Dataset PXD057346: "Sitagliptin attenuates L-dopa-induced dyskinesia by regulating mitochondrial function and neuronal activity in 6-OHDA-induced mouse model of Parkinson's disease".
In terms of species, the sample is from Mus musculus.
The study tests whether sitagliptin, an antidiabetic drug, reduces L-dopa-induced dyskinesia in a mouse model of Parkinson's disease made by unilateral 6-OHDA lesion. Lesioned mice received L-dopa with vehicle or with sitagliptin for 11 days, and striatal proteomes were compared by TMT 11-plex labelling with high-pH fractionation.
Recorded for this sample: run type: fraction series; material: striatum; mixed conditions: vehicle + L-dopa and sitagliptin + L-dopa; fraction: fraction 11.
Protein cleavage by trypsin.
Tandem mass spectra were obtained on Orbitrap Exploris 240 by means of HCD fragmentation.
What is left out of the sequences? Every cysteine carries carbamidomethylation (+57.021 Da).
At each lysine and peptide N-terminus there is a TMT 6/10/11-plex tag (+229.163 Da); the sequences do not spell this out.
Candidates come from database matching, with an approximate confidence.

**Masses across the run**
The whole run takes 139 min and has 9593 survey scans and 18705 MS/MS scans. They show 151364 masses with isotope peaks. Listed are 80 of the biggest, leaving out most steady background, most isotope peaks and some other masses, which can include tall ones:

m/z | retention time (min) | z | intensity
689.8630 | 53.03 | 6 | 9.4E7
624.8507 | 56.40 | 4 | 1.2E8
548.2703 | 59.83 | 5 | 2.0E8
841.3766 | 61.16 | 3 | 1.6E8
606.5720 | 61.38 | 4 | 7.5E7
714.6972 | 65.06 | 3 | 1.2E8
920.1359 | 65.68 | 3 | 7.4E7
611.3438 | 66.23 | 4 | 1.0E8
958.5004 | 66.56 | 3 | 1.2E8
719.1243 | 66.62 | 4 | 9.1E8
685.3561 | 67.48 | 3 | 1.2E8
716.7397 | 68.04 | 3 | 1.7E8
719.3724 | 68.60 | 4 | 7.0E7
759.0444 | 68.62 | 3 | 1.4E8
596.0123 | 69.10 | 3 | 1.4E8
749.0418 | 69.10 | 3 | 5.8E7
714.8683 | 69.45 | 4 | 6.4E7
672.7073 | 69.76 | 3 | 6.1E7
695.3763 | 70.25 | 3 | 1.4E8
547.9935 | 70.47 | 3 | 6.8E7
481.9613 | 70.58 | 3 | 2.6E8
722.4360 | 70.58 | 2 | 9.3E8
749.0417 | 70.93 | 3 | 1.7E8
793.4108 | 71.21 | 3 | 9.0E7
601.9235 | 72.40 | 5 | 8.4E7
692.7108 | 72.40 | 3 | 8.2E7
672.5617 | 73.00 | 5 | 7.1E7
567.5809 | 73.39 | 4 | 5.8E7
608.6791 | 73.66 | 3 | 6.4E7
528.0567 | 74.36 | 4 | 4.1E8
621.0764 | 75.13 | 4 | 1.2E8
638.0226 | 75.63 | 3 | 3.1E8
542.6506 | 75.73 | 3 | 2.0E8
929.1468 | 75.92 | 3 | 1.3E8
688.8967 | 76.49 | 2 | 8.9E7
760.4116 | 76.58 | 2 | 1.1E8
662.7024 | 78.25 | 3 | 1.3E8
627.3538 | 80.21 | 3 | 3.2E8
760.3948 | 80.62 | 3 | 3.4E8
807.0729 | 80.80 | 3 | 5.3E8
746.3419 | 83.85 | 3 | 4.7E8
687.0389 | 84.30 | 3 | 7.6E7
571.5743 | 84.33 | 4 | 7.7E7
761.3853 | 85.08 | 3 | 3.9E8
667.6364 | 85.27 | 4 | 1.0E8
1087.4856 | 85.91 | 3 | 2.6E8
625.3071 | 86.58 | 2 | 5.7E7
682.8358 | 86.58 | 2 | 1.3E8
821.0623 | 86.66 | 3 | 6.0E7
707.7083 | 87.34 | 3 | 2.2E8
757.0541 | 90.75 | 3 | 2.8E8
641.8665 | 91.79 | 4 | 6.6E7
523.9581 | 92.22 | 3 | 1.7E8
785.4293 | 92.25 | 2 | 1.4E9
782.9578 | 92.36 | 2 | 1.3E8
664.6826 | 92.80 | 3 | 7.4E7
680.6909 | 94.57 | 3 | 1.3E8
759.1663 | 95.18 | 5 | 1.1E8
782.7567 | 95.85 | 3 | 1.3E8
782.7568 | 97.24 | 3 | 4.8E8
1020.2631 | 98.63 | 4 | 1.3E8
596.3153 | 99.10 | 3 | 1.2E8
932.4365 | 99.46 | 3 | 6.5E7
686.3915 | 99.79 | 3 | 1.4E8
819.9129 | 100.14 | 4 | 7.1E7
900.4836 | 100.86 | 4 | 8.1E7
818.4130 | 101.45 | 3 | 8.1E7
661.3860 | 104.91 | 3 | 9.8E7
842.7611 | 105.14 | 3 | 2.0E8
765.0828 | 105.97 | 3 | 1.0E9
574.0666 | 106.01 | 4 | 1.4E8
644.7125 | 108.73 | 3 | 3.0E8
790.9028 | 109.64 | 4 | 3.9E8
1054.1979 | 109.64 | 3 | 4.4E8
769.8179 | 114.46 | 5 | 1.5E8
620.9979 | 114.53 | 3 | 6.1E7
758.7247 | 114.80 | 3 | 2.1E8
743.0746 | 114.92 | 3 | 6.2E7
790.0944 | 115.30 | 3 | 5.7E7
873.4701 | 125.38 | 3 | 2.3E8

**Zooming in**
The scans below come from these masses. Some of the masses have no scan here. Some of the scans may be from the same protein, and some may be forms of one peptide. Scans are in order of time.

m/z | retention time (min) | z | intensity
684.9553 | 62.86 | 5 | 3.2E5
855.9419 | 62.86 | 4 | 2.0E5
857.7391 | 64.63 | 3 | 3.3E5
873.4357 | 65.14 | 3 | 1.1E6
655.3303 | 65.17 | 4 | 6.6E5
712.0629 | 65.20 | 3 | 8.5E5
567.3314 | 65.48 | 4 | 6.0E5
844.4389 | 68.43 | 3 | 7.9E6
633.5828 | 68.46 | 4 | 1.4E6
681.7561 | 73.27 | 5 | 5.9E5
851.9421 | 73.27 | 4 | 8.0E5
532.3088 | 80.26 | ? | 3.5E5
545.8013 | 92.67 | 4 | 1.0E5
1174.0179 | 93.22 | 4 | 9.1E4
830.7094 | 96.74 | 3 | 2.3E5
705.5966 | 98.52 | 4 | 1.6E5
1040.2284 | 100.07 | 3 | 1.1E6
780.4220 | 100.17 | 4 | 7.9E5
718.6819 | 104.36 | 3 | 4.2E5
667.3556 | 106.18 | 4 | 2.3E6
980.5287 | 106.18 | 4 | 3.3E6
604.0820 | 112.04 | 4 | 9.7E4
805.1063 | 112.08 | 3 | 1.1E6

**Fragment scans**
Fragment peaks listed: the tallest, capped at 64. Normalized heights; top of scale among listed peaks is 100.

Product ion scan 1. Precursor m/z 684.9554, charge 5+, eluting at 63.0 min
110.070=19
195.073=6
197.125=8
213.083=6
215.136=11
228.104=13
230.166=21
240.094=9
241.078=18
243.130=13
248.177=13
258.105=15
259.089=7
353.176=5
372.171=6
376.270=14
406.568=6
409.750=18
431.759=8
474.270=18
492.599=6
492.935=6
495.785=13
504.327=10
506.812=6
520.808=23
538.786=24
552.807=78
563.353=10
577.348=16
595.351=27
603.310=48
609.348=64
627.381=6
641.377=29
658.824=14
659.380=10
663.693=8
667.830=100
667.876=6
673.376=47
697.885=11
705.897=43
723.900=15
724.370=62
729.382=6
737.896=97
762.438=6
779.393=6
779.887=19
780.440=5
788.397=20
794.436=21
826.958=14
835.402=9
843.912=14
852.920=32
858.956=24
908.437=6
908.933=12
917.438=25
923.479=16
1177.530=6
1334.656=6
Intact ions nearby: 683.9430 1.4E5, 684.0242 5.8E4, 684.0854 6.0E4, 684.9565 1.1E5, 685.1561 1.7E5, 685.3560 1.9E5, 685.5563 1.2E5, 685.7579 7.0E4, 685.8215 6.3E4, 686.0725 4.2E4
Suggested sequence: KM[+15.9949]QQNIQELEEQLEEEESARQK
Posterior probability: 99%
Protein: Myosin-9 (Myh9, Q8VDD5)
Marked peaks:
internal-EL-CO 215.136
cleaved tag 230.166
internal-QE-H2O 240.094
internal-EE-H2O 241.078
internal-EL 243.130
internal-QE 258.105
internal-EE 259.089
internal-ELE 372.171
y1+ 376.270
y5++ 409.750
b3++ 431.759
y6++ 474.270
b4++ 495.785
y2+ 504.327
y7++ 538.786
b5++ 552.807
y8++ 603.310
b6++ 609.348
y9-H2O++ 658.824
y9++ 667.830
b7++ 673.376
y10++ 724.370
b8-NH3++ 729.382
b8++ 737.896
y11-H2O++ 779.393
y11-NH3++ 779.887
y11++ 788.397
b9++ 794.436
y12-H2O++ 843.912
y12++ 852.920
b10++ 858.956
y13-H2O++ 908.437
y13-NH3++ 908.933
y13++ 917.438
b11++ 923.479
y9+ 1334.656

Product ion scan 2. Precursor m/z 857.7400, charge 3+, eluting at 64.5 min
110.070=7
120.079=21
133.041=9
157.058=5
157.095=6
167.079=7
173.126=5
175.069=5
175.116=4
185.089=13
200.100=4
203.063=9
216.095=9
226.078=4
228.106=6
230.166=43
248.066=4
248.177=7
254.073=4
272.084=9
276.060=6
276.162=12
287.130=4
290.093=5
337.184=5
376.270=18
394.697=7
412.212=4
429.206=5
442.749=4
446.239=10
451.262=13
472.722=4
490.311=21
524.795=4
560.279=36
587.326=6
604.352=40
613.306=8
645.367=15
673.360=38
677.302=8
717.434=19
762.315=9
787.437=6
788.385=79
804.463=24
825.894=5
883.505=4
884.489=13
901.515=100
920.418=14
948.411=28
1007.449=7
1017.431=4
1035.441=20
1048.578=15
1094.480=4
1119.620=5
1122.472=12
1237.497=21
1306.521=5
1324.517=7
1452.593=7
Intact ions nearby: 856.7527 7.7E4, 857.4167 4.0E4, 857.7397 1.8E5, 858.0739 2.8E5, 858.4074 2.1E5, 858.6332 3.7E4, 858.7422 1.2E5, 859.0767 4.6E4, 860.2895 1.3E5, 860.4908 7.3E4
Suggested sequence: SENLDCSSDSQAFPSLNNK
Posterior probability: 99%
Protein: Transmembrane protein 87B (Tmem87b, Q8BKU8)
Marked peaks:
immonium F 120.079
immonium C(cam) 133.041
internal-SS-H2O 157.058
internal-PS-CO 157.095
internal-PS-H2O 167.079
internal-SS 175.069
internal-PS 185.089
internal-QA 200.100
internal-SD 203.063
internal-SQ 216.095
cleaved tag 230.166
internal-CS 248.066
internal-SSD-H2O 272.084
internal-DC 276.060
internal-SQA 287.130
internal-SSD 290.093
y1+ 376.270
internal-PSLN 412.212
y6-NH3++ 442.749
b2+ 446.239
y6++ 451.262
y2+ 490.311
y7++ 524.795
b3+ 560.279
y3-NH3+ 587.326
y3+ 604.352
a4+ 645.367
b4+ 673.360
y4+ 717.434
y5-NH3+ 787.437
b5+ 788.385
y5+ 804.463
y6-H2O+ 883.505
y6-NH3+ 884.489
y6+ 901.515
a6+ 920.418
b6+ 948.411
a7+ 1007.449
b7-H2O+ 1017.431
b7+ 1035.441
y7+ 1048.578
a8+ 1094.480
y8+ 1119.620
b8+ 1122.472
b9+ 1237.497
b10-H2O+ 1306.521
b10+ 1324.517
b11+ 1452.593

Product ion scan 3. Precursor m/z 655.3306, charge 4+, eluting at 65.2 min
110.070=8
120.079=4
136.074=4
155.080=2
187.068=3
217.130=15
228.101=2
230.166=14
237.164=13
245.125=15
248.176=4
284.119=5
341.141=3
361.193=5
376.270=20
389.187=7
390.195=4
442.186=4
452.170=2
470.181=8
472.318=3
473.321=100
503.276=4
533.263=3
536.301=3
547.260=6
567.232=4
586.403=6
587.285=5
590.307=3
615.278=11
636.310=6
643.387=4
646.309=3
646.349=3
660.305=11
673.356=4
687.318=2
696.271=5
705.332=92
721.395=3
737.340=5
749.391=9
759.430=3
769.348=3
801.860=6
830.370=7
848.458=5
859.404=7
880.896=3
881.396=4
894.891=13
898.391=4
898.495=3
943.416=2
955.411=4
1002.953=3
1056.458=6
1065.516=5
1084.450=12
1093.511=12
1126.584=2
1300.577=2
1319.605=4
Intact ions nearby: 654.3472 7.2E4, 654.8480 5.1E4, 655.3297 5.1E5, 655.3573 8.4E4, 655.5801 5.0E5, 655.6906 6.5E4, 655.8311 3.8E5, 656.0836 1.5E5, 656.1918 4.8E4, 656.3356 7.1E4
Suggested sequence: CLSDPGPHPEPGEGEPFIPK
Posterior probability: 99%
Protein: Sodium/hydrogen exchanger 1 (Slc9a1, Q61165)
Marked peaks:
immonium H 110.070
immonium F 120.079
internal-PG 155.080
internal-GE 187.068
internal-PF-CO 217.130
cleaved tag 230.166
y2++ 237.164
internal-PF 245.125
internal-EPG 284.119
internal-PGEG 341.141
y1+ 376.270
internal-PGPH 389.187
b1+ 390.195
internal-PGEGE 470.181
y2+ 473.321
b2+ 503.276
b8++ 547.260
internal-PEPGEG 567.232
y3+ 586.403
b3+ 590.307
internal-PGPHPE 615.278
b10++ 660.305
b4-H2O+ 687.318
b4+ 705.332
b12++ 737.340
b13++ 801.860
b14++ 830.370
b6+ 859.404
b15++ 894.891
b16++ 943.416
a8+ 1065.516
b8+ 1093.511
b10+ 1319.605

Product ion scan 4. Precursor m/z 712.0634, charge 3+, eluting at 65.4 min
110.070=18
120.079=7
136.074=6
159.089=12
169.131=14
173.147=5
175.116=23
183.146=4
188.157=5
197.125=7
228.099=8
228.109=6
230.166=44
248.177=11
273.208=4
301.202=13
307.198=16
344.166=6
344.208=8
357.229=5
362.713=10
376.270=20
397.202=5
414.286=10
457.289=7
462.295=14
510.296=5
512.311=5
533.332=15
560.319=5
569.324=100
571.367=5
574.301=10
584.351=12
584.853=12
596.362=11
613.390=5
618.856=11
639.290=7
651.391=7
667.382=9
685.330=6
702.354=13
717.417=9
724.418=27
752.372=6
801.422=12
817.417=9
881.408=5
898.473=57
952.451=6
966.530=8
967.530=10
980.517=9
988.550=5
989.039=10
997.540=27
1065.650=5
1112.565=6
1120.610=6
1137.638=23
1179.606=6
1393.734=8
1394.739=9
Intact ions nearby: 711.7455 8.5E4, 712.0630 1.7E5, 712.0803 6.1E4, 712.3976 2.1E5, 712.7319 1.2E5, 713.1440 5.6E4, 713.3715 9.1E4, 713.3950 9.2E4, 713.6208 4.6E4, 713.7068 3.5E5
Suggested sequence: NIRQPLADVPVQGGVWR
Posterior probability: 99%
Protein: Diphthine methyltransferase (Dph7, Q9CYU6)
Marked peaks:
immonium W 159.089
internal-VP-CO 169.131
y1+ 175.116
internal-VP 197.125
cleaved tag 230.166
b3++ 307.198
y2-NH3+ 344.166
b1+ 344.208
b4-NH3++ 362.713
internal-PLAD 397.202
b2+ 457.289
b8-H2O++ 560.319
b8++ 569.324
y5+ 574.301
b3-NH3+ 596.362
b3+ 613.390
b9++ 618.856
b10++ 667.382
y6-NH3+ 685.330
y6+ 702.354
b4-NH3+ 724.418
y7+ 801.422
y8+ 898.473
y9-NH3+ 980.517
y9+ 997.540
y10+ 1112.565
b8-NH3+ 1120.610
b8+ 1137.638
y13+ 1393.734
y13+ M+1 1394.739

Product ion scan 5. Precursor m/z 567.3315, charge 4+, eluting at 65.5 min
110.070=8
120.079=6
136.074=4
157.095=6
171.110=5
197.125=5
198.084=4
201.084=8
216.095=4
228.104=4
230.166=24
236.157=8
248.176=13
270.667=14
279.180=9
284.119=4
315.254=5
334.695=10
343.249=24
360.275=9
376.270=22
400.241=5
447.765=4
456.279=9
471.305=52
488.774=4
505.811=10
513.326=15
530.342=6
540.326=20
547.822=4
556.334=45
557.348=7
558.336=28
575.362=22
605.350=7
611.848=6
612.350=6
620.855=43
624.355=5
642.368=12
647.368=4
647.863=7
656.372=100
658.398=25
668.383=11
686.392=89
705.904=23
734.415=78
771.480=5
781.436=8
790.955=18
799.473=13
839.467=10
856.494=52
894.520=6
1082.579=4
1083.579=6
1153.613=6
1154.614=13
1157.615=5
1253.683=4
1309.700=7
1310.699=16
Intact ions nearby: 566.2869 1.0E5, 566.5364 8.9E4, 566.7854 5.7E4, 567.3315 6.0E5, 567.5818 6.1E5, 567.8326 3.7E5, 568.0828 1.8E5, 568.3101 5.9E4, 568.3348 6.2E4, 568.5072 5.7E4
Suggested sequence: LQSQLGVAETVLREHK
Posterior probability: 99%
Protein: FYVE and coiled-coil domain-containing protein 1 (Fyco1, Q8VDC1)
Marked peaks:
immonium H 110.070
internal-GV 157.095
internal-LG 171.110
internal-QS-H2O 198.084
internal-AE 201.084
internal-QS 216.095
cleaved tag 230.166
a1+ 315.254
b1+ 343.249
y1+ 376.270
y5-NH3++ 447.765
y5++ 456.279
b2+ 471.305
y6++ 505.811
y2+ 513.326
a3+ 530.342
b3-H2O+ 540.326
y7-NH3++ 547.822
y7++ 556.334
b3+ 558.336
y8-H2O++ 611.848
y8-H2O++ M+1 612.350
y8++ 620.855
y3-H2O+ 624.355
y3+ 642.368
y9-H2O++ 647.368
y9-NH3++ 647.863
y9++ 656.372
a4+ 658.398
b4-H2O+ 668.383
b4+ 686.392
y10++ 705.904
y11++ 734.415
a5+ 771.480
y4-NH3+ 781.436
y12++ 790.955
b5+ 799.473
b6-NH3+ 839.467
b6+ 856.494
y5-NH3+ 894.520

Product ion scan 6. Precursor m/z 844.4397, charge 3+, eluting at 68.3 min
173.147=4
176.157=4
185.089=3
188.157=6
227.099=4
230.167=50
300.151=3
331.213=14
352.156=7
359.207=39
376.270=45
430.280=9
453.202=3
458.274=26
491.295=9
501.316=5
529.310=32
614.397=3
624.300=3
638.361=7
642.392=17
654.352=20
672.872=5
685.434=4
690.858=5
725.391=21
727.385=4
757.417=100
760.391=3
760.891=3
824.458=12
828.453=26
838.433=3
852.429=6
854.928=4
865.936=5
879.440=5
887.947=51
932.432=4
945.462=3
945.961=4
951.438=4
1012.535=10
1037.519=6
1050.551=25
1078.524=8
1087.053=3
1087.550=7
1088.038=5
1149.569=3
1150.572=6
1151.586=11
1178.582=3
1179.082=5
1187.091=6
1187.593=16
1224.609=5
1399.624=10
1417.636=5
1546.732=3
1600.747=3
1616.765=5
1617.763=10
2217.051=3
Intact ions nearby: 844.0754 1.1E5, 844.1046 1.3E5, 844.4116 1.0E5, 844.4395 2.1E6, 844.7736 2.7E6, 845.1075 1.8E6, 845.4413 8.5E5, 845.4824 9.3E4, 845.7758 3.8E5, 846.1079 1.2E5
Suggested sequence: EVALDAPSPDRTPEVSFDK
Posterior probability: 99%
Protein: Complex I intermediate-associated protein 30, mitochondrial (Ndufaf1, Q9CWX2)
Marked peaks:
internal-PS 185.089
internal-PE 227.099
cleaved tag 230.167
internal-ALD 300.151
a1+ 331.213
b1+ 359.207
y1+ 376.270
a2+ 430.280
b2+ 458.274
y2+ 491.295
a3+ 501.316
b3+ 529.310
a4+ 614.397
y3+ 638.361
b4+ 642.392
y9++ 654.352
b11++ 690.858
y4+ 725.391
b5+ 757.417
y11++ 760.391
y11++ M+1 760.891
y5+ 824.458
b6+ 828.453
prec-H2O+++ 838.433
y13++ 852.429
y14-NH3++ 879.440
y14++ 887.947
y15++ 945.462
y15++ M+1 945.961
b8+ 1012.535
y17++ 1037.519
y7+ 1050.551
b18++ 1078.524
y18++ 1087.053
y18++ M+1 1087.550
y8+ 1151.586
b10+ 1224.609

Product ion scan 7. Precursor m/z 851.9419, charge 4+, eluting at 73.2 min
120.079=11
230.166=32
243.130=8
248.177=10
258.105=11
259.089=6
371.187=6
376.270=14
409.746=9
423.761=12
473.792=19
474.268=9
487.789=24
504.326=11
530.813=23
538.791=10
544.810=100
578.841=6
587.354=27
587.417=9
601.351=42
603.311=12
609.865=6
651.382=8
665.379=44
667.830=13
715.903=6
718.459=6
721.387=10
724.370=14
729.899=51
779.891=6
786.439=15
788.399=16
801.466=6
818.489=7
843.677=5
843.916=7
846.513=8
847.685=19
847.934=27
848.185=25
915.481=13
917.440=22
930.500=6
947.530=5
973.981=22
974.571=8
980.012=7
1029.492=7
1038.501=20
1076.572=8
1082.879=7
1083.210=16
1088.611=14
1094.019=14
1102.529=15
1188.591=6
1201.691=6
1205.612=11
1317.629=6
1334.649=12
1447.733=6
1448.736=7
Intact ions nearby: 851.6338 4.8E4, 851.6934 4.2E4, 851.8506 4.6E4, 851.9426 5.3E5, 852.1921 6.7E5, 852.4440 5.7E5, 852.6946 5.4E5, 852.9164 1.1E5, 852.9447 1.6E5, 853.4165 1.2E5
Relative to scan 1, the neutral mass is about 16.00 Da lighter. Shared peaks include that scan's y6++, y7++, y8++, y9+, y9++, y10++, y11++ and y13++. Shifted by that mass, divided by the ion's charge: that scan's b3++ to 423.761, b4++ to 487.789, b5++ to 544.810, b6++ to 601.351, b7++ to 665.379.
Suggested sequence: KMQQNIQELEEQLEEEESARQK
Posterior probability: 99%
Protein: Myosin-9 (Myh9, Q8VDD5)
Marked peaks:
cleaved tag 230.166
internal-EL 243.130
internal-QE 258.105
internal-EE 259.089
internal-IQE 371.187
y1+ 376.270
y5++ 409.746
b3++ 423.761
y6++ 474.268
b4++ 487.789
y2+ 504.326
y7++ 538.791
b5++ 544.810
b1+ 587.417
b6++ 601.351
y8++ 603.311
b7++ 665.379
y9++ 667.830
b2+ 718.459
b8-NH3++ 721.387
y10++ 724.370
b8++ 729.899
y11-NH3++ 779.891
b9++ 786.439
y11++ 788.399
y5-NH3+ 801.466
y5+ 818.489
y12-H2O++ 843.916
b3+ 846.513
prec-NH3++++ 847.685
prec-NH3++++ M+1 847.934
prec-NH3++++ M+2 848.185
b11++ 915.481
y13++ 917.440
y6-NH3+ 930.500
y6+ 947.530
y14++ 973.981
b4+ 974.571
y15-H2O++ 1029.492
y15++ 1038.501
y7+ 1076.572
b5+ 1088.611
y16-NH3++ 1094.019
y16++ 1102.529
y8-NH3+ 1188.591
b6+ 1201.691
y8+ 1205.612
y9-NH3+ 1317.629
y9+ 1334.649
y10+ 1447.733
y10+ M+1 1448.736

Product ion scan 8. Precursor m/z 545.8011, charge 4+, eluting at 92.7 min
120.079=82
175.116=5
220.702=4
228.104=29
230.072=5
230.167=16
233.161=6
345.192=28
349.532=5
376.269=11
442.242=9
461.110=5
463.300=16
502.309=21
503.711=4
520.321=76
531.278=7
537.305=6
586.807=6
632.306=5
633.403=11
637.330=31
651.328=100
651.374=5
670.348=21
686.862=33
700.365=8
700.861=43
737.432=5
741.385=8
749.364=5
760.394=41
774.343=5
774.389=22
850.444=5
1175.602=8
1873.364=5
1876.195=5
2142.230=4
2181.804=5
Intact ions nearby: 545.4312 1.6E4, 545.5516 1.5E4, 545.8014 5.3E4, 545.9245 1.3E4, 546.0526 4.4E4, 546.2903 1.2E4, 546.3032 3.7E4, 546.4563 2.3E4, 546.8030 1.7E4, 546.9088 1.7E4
Suggested sequence: DPLDAFARGEVFIGSK
Posterior probability: 99%
Protein: ArfGAP with dual PH domains 1 (Adap1, E9PY16)
Marked peaks:
immonium F 120.079
cleaved tag 230.167
b1+ 345.192
y1+ 376.269
b2+ 442.242
y2+ 463.300
y3-H2O+ 502.309
y3+ 520.321
b9++ 586.807
y4+ 633.403
b10++ 651.328
b4+ 670.348
b11++ 700.861
b5+ 741.385
b12++ 774.389
b14-H2O++ 850.444

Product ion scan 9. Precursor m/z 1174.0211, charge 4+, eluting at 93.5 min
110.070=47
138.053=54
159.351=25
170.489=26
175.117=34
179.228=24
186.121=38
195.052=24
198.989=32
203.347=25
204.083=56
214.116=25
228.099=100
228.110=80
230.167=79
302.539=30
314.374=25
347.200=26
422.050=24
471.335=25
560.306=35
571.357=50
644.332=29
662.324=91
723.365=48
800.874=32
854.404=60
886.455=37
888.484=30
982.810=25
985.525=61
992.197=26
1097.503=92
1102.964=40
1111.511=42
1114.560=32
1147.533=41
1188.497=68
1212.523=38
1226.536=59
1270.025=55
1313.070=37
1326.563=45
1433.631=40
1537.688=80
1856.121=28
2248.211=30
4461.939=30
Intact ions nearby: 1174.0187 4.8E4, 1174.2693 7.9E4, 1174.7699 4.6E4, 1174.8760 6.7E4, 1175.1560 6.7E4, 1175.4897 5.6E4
Suggested sequence: AM[+15.9949]YDYSAQDEDEVSFRDGDYIVNVQPIDDGWMYGTVQR
Posterior probability: 60%
Protein: LIM zinc-binding domain-containing Nebulette (Nebl, Q9DC07), if the peptide is right
Marked peaks:
y1+ 175.117
cleaved tag 230.167
y5+ 560.306
b4-CH4SO+ 662.324
y6+ 723.365
y7+ 854.404
y9+ 1097.503
b8-CH4SO+ 1111.511
y10+ 1212.523
b9-CH4SO+ 1226.536
y13+ 1537.688
Probable second peptide in the scan: IIDEEGVESINDMFHENAM[+15.9949]LQTENNNLR (3+, m/z 1174.21): b3+ 571.357, b6+ 886.455, b7+ 985.525, b8+ 1114.560

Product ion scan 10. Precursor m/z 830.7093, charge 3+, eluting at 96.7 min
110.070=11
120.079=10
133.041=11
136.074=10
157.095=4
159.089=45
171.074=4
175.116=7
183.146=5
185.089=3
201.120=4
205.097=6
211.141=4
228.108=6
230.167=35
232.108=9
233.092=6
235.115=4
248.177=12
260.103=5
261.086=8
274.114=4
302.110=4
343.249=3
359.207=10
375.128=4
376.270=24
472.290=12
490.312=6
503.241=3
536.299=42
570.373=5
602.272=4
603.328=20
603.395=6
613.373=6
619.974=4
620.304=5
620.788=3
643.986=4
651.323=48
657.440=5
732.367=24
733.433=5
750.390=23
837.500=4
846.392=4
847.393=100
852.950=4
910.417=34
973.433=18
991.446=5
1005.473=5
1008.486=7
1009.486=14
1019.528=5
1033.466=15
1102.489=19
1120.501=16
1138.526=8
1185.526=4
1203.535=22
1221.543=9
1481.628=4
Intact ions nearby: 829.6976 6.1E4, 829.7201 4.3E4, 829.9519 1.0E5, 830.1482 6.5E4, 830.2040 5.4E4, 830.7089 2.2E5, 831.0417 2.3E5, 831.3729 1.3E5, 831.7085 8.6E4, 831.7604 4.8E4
Suggested sequence: ELMEDWSTMEVCVDCK
Posterior probability: 99%
Protein: Protein spire homolog 1 (Spire1, Q52KF3)
Marked peaks:
immonium C(cam) 133.041
immonium W 159.089
internal-TM-CO 205.097
cleaved tag 230.167
internal-VC-CO 232.108
internal-TM 233.092
internal-VC 260.103
internal-ME 261.086
internal-WS 274.114
internal-DW 302.110
b1+ 359.207
internal-CVD 375.128
y1+ 376.270
b2+ 472.290
y2+ 536.299
b3+ 603.328
y3+ 651.323
b4+ 732.367
y4+ 750.390
b5+ 847.393
y5+ 910.417
a6+ 1005.473
y6+ 1009.486
b6+ 1033.466
b7-H2O+ 1102.489
b7+ 1120.501
y7+ 1138.526
b8-H2O+ 1203.535
b8+ 1221.543
b10+ 1481.628

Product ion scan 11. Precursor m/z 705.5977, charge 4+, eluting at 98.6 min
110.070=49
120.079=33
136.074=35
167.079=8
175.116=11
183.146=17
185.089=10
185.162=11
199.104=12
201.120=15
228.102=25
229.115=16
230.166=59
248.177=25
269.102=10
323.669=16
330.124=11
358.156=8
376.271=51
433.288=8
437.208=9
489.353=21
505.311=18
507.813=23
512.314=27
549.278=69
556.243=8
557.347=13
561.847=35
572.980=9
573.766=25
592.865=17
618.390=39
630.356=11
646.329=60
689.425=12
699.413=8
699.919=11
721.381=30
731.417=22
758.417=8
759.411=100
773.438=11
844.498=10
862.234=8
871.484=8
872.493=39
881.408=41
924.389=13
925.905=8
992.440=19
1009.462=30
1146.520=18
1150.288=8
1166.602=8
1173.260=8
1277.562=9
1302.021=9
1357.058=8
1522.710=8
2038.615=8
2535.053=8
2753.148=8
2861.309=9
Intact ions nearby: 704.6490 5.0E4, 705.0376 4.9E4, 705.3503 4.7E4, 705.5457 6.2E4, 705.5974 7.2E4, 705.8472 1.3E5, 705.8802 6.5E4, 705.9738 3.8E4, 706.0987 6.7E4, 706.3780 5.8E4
Suggested sequence: GFDPLLVEEALEMHQCSEEK
Posterior probability: 99%
Protein: Ubiquitin-associated protein 1 (Ubap1, Q8BH48)
Marked peaks:
immonium H 110.070
immonium F 120.079
internal-VE-CO 201.120
internal-VE 229.115
cleaved tag 230.166
internal-MH 269.102
internal-EEA 330.124
internal-VEE 358.156
y1+ 376.271
y2+ 505.311
b3+ 549.278
y7++ 573.766
b4+ 646.329
y4+ 721.381
a5+ 731.417
b5+ 759.411
a6+ 844.498
b6+ 872.493
y5+ 881.408
y6-NH3+ 992.440
y6+ 1009.462
y7+ 1146.520
y8+ 1277.562

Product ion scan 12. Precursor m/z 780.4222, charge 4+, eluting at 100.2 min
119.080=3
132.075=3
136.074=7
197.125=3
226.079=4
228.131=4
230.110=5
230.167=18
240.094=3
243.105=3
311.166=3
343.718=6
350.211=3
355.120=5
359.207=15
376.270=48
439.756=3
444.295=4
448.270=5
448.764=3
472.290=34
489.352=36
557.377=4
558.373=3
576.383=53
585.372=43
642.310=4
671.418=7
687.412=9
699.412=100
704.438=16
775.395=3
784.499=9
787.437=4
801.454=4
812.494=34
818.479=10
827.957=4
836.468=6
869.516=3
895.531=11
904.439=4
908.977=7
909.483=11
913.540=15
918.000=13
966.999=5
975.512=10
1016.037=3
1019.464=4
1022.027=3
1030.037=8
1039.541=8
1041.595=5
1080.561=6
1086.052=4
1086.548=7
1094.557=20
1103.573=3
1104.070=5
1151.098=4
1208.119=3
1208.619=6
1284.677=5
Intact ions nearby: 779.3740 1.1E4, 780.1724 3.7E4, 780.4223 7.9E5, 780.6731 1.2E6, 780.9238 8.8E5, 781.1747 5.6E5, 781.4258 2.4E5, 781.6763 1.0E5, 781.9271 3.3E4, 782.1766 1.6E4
Suggested sequence: ELLNLTQQDYVNRIEELNQSLK
Posterior probability: 99%
Protein: VPS35 endosomal protein-sorting factor-like (Vps35l, Q8BWQ6)
Marked peaks:
immonium Y 136.074
internal-LN 228.131
internal-TQ 230.110
cleaved tag 230.167
internal-NQ 243.105
y4-H2O++ 343.718
b1+ 359.207
y1+ 376.270
a2+ 444.295
b2+ 472.290
y2+ 489.352
a3+ 557.377
y3-H2O+ 558.373
y3+ 576.383
b3+ 585.372
a4+ 671.418
y4-NH3+ 687.412
b4+ 699.412
y4+ 704.438
a5+ 784.499
y5-NH3+ 801.454
b5+ 812.494
y5+ 818.479
y12-NH3++ 827.957
y12++ 836.468
b6-H2O+ 895.531
b13++ 908.977
y13-NH3++ 909.483
b6+ 913.540
y13++ 918.000
y14-NH3++ 966.999
y14++ 975.512
b15++ 1030.037
y15++ 1039.541
b7+ 1041.595
b16-NH3++ 1086.052
b16-NH3++ M+1 1086.548
b16++ 1094.557
y16++ 1103.573
y16++ M+1 1104.070
b17++ 1151.098
b18++ 1208.119
b18++ M+1 1208.619
b9+ 1284.677

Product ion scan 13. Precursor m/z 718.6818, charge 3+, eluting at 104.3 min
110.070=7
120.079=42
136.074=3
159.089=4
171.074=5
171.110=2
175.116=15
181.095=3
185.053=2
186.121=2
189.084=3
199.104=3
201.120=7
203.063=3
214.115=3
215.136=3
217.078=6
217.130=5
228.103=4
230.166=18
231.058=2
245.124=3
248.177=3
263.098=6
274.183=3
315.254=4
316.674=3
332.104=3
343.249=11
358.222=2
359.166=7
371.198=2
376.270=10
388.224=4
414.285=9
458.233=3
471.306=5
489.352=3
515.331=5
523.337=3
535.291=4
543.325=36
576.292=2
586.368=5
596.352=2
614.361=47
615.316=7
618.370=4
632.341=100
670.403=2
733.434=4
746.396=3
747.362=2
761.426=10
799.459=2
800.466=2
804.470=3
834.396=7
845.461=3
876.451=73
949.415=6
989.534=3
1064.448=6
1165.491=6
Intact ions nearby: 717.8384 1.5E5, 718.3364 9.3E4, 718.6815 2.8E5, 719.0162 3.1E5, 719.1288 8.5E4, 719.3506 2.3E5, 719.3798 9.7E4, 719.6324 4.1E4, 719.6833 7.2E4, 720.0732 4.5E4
Suggested sequence: LAEAFDITDDSDPFNVR
Posterior probability: 99%
Protein: Transcriptional repressor NF-X1 (Nfx1, B1AY10)
Marked peaks:
immonium F 120.079
y1+ 175.116
internal-DS-H2O 185.053
internal-NV-CO 186.121
internal-TD-CO 189.084
internal-DS 203.063
internal-NV 214.115
internal-IT 215.136
internal-TD 217.078
internal-PF-CO 217.130
cleaved tag 230.166
internal-DD 231.058
internal-PF 245.124
internal-FD 263.098
y2+ 274.183
a1+ 315.254
y5++ 316.674
internal-TDD 332.104
b1+ 343.249
internal-PFN 359.166
y3-NH3+ 371.198
y3+ 388.224
b2+ 414.285
internal-PFNV 458.233
a3+ 515.331
y4+ 535.291
b3+ 543.325
a4+ 586.368
b4-H2O+ 596.352
b4+ 614.361
y5-NH3+ 615.316
y5+ 632.341
a5+ 733.434
y6+ 747.362
b5+ 761.426
y7+ 834.396
b6+ 876.451
y8+ 949.415
b7+ 989.534
y9+ 1064.448
y10+ 1165.491

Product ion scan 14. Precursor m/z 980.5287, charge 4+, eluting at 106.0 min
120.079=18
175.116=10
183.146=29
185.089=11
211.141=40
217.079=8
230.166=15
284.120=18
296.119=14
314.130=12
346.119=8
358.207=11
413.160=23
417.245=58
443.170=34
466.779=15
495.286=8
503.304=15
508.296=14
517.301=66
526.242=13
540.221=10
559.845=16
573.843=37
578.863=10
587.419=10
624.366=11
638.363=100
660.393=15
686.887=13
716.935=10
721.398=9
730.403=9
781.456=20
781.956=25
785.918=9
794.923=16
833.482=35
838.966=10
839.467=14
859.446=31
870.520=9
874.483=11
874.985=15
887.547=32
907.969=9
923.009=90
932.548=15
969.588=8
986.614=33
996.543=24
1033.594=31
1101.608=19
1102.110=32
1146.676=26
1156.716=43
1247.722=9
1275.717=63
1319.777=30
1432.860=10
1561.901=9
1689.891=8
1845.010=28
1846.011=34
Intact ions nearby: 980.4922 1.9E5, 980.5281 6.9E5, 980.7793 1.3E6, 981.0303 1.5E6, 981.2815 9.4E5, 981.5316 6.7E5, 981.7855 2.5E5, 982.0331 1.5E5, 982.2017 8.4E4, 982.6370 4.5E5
Suggested sequence: KMDVTIEPSEEPLFPADELYGIVGANLKR
Posterior probability: 99%
Protein: Methylcrotonoyl-CoA carboxylase beta chain, mitochondrial (Mccc2, Q3ULD5)
Marked peaks:
immonium F 120.079
y1+ 175.116
internal-PL-CO 183.146
internal-PS 185.089
internal-PL 211.141
internal-SE 217.079
cleaved tag 230.166
internal-PAD 284.120
internal-EPS-H2O 296.119
internal-EPS 314.130
internal-SEE 346.119
internal-PLF 358.207
internal-PADE 413.160
b3++ 417.245
internal-EPSE 443.170
b4++ 466.779
b5-H2O++ 508.296
b5++ 517.301
internal-PADEL 526.242
internal-PSEEP 540.221
b6++ 573.843
y9++ 578.863
b1+ 587.419
b7++ 638.363
y10++ 660.393
b8++ 686.887
y11++ 716.935
b9-H2O++ 721.398
b9++ 730.403
y12++ 781.456
y12++ M+1 781.956
b10-H2O++ 785.918
b10++ 794.923
b3+ 833.482
y13++ 838.966
y13++ M+1 839.467
b11++ 859.446
y6-NH3+ 870.520
y14++ 874.483
y14++ M+1 874.985
y6+ 887.547
b12++ 907.969
y15++ 923.009
b4+ 932.548
y7-NH3+ 969.588
y7+ 986.614
y16++ 996.543
b5+ 1033.594
y18++ 1101.608
y18++ M+1 1102.110
b6+ 1146.676
y9+ 1156.716
a7+ 1247.722
b7+ 1275.717
y10+ 1319.777
y11+ 1432.860
y12+ 1561.901
y15+ 1845.010
y15+ M+1 1846.011

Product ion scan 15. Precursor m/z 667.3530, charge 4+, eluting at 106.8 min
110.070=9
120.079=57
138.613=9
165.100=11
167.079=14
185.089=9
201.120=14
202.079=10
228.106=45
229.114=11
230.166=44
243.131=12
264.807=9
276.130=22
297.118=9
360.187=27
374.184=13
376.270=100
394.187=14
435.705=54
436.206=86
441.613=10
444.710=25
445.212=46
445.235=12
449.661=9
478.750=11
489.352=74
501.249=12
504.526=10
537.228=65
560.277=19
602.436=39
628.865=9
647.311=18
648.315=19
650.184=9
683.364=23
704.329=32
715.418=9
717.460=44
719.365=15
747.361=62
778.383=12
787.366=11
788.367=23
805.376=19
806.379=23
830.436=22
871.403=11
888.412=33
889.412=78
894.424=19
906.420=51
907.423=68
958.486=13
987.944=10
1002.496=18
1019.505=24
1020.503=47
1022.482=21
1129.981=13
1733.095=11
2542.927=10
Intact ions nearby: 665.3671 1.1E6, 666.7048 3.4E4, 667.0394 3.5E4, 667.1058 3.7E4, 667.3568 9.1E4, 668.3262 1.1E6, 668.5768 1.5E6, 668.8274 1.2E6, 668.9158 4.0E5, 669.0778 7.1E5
Suggested sequence: M[+15.9949]CPIFQISNVTGENLDLLK
Posterior probability: 90%
Protein: GTP-binding protein 1 (Gtpbp1, O08582)
Marked peaks:
immonium F 120.079
cleaved tag 230.166
y1+ 376.270
y2+ 489.352
b2+ 537.228
y3+ 602.436
b4-CH4SO+ 683.364
y4+ 717.460
a4+ 719.365
b4+ 747.361
b5-CH4SO+ 830.436
b5+ 894.424
b6-CH4SO+ 958.486
b6+ 1022.482

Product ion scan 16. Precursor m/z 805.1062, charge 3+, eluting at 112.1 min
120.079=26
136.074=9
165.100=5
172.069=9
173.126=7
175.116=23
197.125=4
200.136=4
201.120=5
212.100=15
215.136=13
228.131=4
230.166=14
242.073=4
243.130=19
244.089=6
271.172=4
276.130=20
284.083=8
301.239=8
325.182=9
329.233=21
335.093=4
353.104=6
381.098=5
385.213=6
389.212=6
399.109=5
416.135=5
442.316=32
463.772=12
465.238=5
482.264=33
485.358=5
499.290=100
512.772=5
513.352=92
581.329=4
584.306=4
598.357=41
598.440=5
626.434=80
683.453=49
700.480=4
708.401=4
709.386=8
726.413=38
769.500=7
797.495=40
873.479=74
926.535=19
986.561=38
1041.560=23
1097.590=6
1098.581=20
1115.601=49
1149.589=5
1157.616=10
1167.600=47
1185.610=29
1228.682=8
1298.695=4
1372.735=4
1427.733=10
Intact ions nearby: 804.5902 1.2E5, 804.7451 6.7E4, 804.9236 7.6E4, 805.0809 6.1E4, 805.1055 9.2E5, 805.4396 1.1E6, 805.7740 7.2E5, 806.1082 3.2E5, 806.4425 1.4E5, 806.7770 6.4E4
Suggested sequence: VLALGNEDGSIEIFQVPNLR
Posterior probability: 99%
Protein: Gem-associated protein 5 (Gemin5, Q8BX17)
Marked peaks:
immonium F 120.079
internal-GN 172.069
internal-SI-CO 173.126
y1+ 175.116
internal-VP 197.125
internal-QV-CO 200.136
internal-SI 201.120
internal-PN 212.100
internal-IE-CO 215.136
internal-QV 228.131
cleaved tag 230.166
internal-IE 243.130
internal-NE 244.089
y2-NH3+ 271.172
internal-FQ 276.130
a1+ 301.239
internal-QVP 325.182
b1+ 329.233
y3-NH3+ 385.213
internal-IFQ 389.212
internal-GNED 416.135
b2+ 442.316
y4-NH3+ 482.264
a3+ 485.358
y4+ 499.290
b3+ 513.352
y5-NH3+ 581.329
y5+ 598.357
a4+ 598.440
b4+ 626.434
b5+ 683.453
y6-NH3+ 709.386
y6+ 726.413
a6+ 769.500
b6+ 797.495
y7+ 873.479
b7+ 926.535
y8+ 986.561
b8+ 1041.560
y9-H2O+ 1097.590
b9+ 1098.581
y9+ 1115.601
a10+ 1157.616
b10-H2O+ 1167.600
b10+ 1185.610
y10+ 1228.682
b11+ 1298.695
y12+ 1372.735
b12+ 1427.733

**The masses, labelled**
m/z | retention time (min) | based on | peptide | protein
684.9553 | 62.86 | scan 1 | KM[+15.9949]QQNIQELEEQLEEEESARQK | Myh9
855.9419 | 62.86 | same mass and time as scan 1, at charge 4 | KM[+15.9949]QQNIQELEEQLEEEESARQK | Myh9
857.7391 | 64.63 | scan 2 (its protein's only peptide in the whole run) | SENLDCSSDSQAFPSLNNK | Tmem87b (rests on one peptide)
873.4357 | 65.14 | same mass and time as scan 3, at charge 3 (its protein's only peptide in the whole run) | CLSDPGPHPEPGEGEPFIPK | Slc9a1 (rests on one peptide)
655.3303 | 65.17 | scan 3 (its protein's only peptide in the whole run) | CLSDPGPHPEPGEGEPFIPK | Slc9a1 (rests on one peptide)
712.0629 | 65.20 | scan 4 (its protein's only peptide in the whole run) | NIRQPLADVPVQGGVWR | Dph7 (rests on one peptide)
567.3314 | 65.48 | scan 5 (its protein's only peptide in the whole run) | LQSQLGVAETVLREHK | Fyco1 (rests on one peptide)
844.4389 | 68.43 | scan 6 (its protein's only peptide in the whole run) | EVALDAPSPDRTPEVSFDK | Ndufaf1 (rests on one peptide)
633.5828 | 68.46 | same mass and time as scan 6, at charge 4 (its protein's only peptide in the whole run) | EVALDAPSPDRTPEVSFDK | Ndufaf1 (rests on one peptide)
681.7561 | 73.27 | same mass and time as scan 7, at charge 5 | KMQQNIQELEEQLEEEESARQK | Myh9
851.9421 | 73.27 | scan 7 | KMQQNIQELEEQLEEEESARQK | Myh9
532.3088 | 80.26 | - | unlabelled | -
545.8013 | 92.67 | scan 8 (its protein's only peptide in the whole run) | DPLDAFARGEVFIGSK | Adap1 (rests on one peptide)
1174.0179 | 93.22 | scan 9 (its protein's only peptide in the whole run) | AM[+15.9949]YDYSAQDEDEVSFRDGDYIVNVQPIDDGWMYGTVQR (uncertain) | Nebl, if the peptide is right (rests on one peptide)
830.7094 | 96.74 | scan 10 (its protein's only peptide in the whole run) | ELMEDWSTMEVCVDCK | Spire1 (rests on one peptide)
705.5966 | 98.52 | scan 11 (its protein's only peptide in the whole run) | GFDPLLVEEALEMHQCSEEK | Ubap1 (rests on one peptide)
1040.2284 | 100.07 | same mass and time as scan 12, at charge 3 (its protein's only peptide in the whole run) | ELLNLTQQDYVNRIEELNQSLK | Vps35l (rests on one peptide)
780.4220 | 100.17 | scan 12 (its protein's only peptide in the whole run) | ELLNLTQQDYVNRIEELNQSLK | Vps35l (rests on one peptide)
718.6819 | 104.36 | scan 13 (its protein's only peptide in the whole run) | LAEAFDITDDSDPFNVR | Nfx1 (rests on one peptide)
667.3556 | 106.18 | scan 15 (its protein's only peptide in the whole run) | M[+15.9949]CPIFQISNVTGENLDLLK | Gtpbp1 (rests on one peptide)
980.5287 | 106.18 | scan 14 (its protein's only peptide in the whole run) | KMDVTIEPSEEPLFPADELYGIVGANLKR | Mccc2 (rests on one peptide)
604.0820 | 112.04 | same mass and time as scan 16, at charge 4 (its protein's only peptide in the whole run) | VLALGNEDGSIEIFQVPNLR | Gemin5 (rests on one peptide)
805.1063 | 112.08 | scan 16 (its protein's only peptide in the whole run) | VLALGNEDGSIEIFQVPNLR | Gemin5 (rests on one peptide)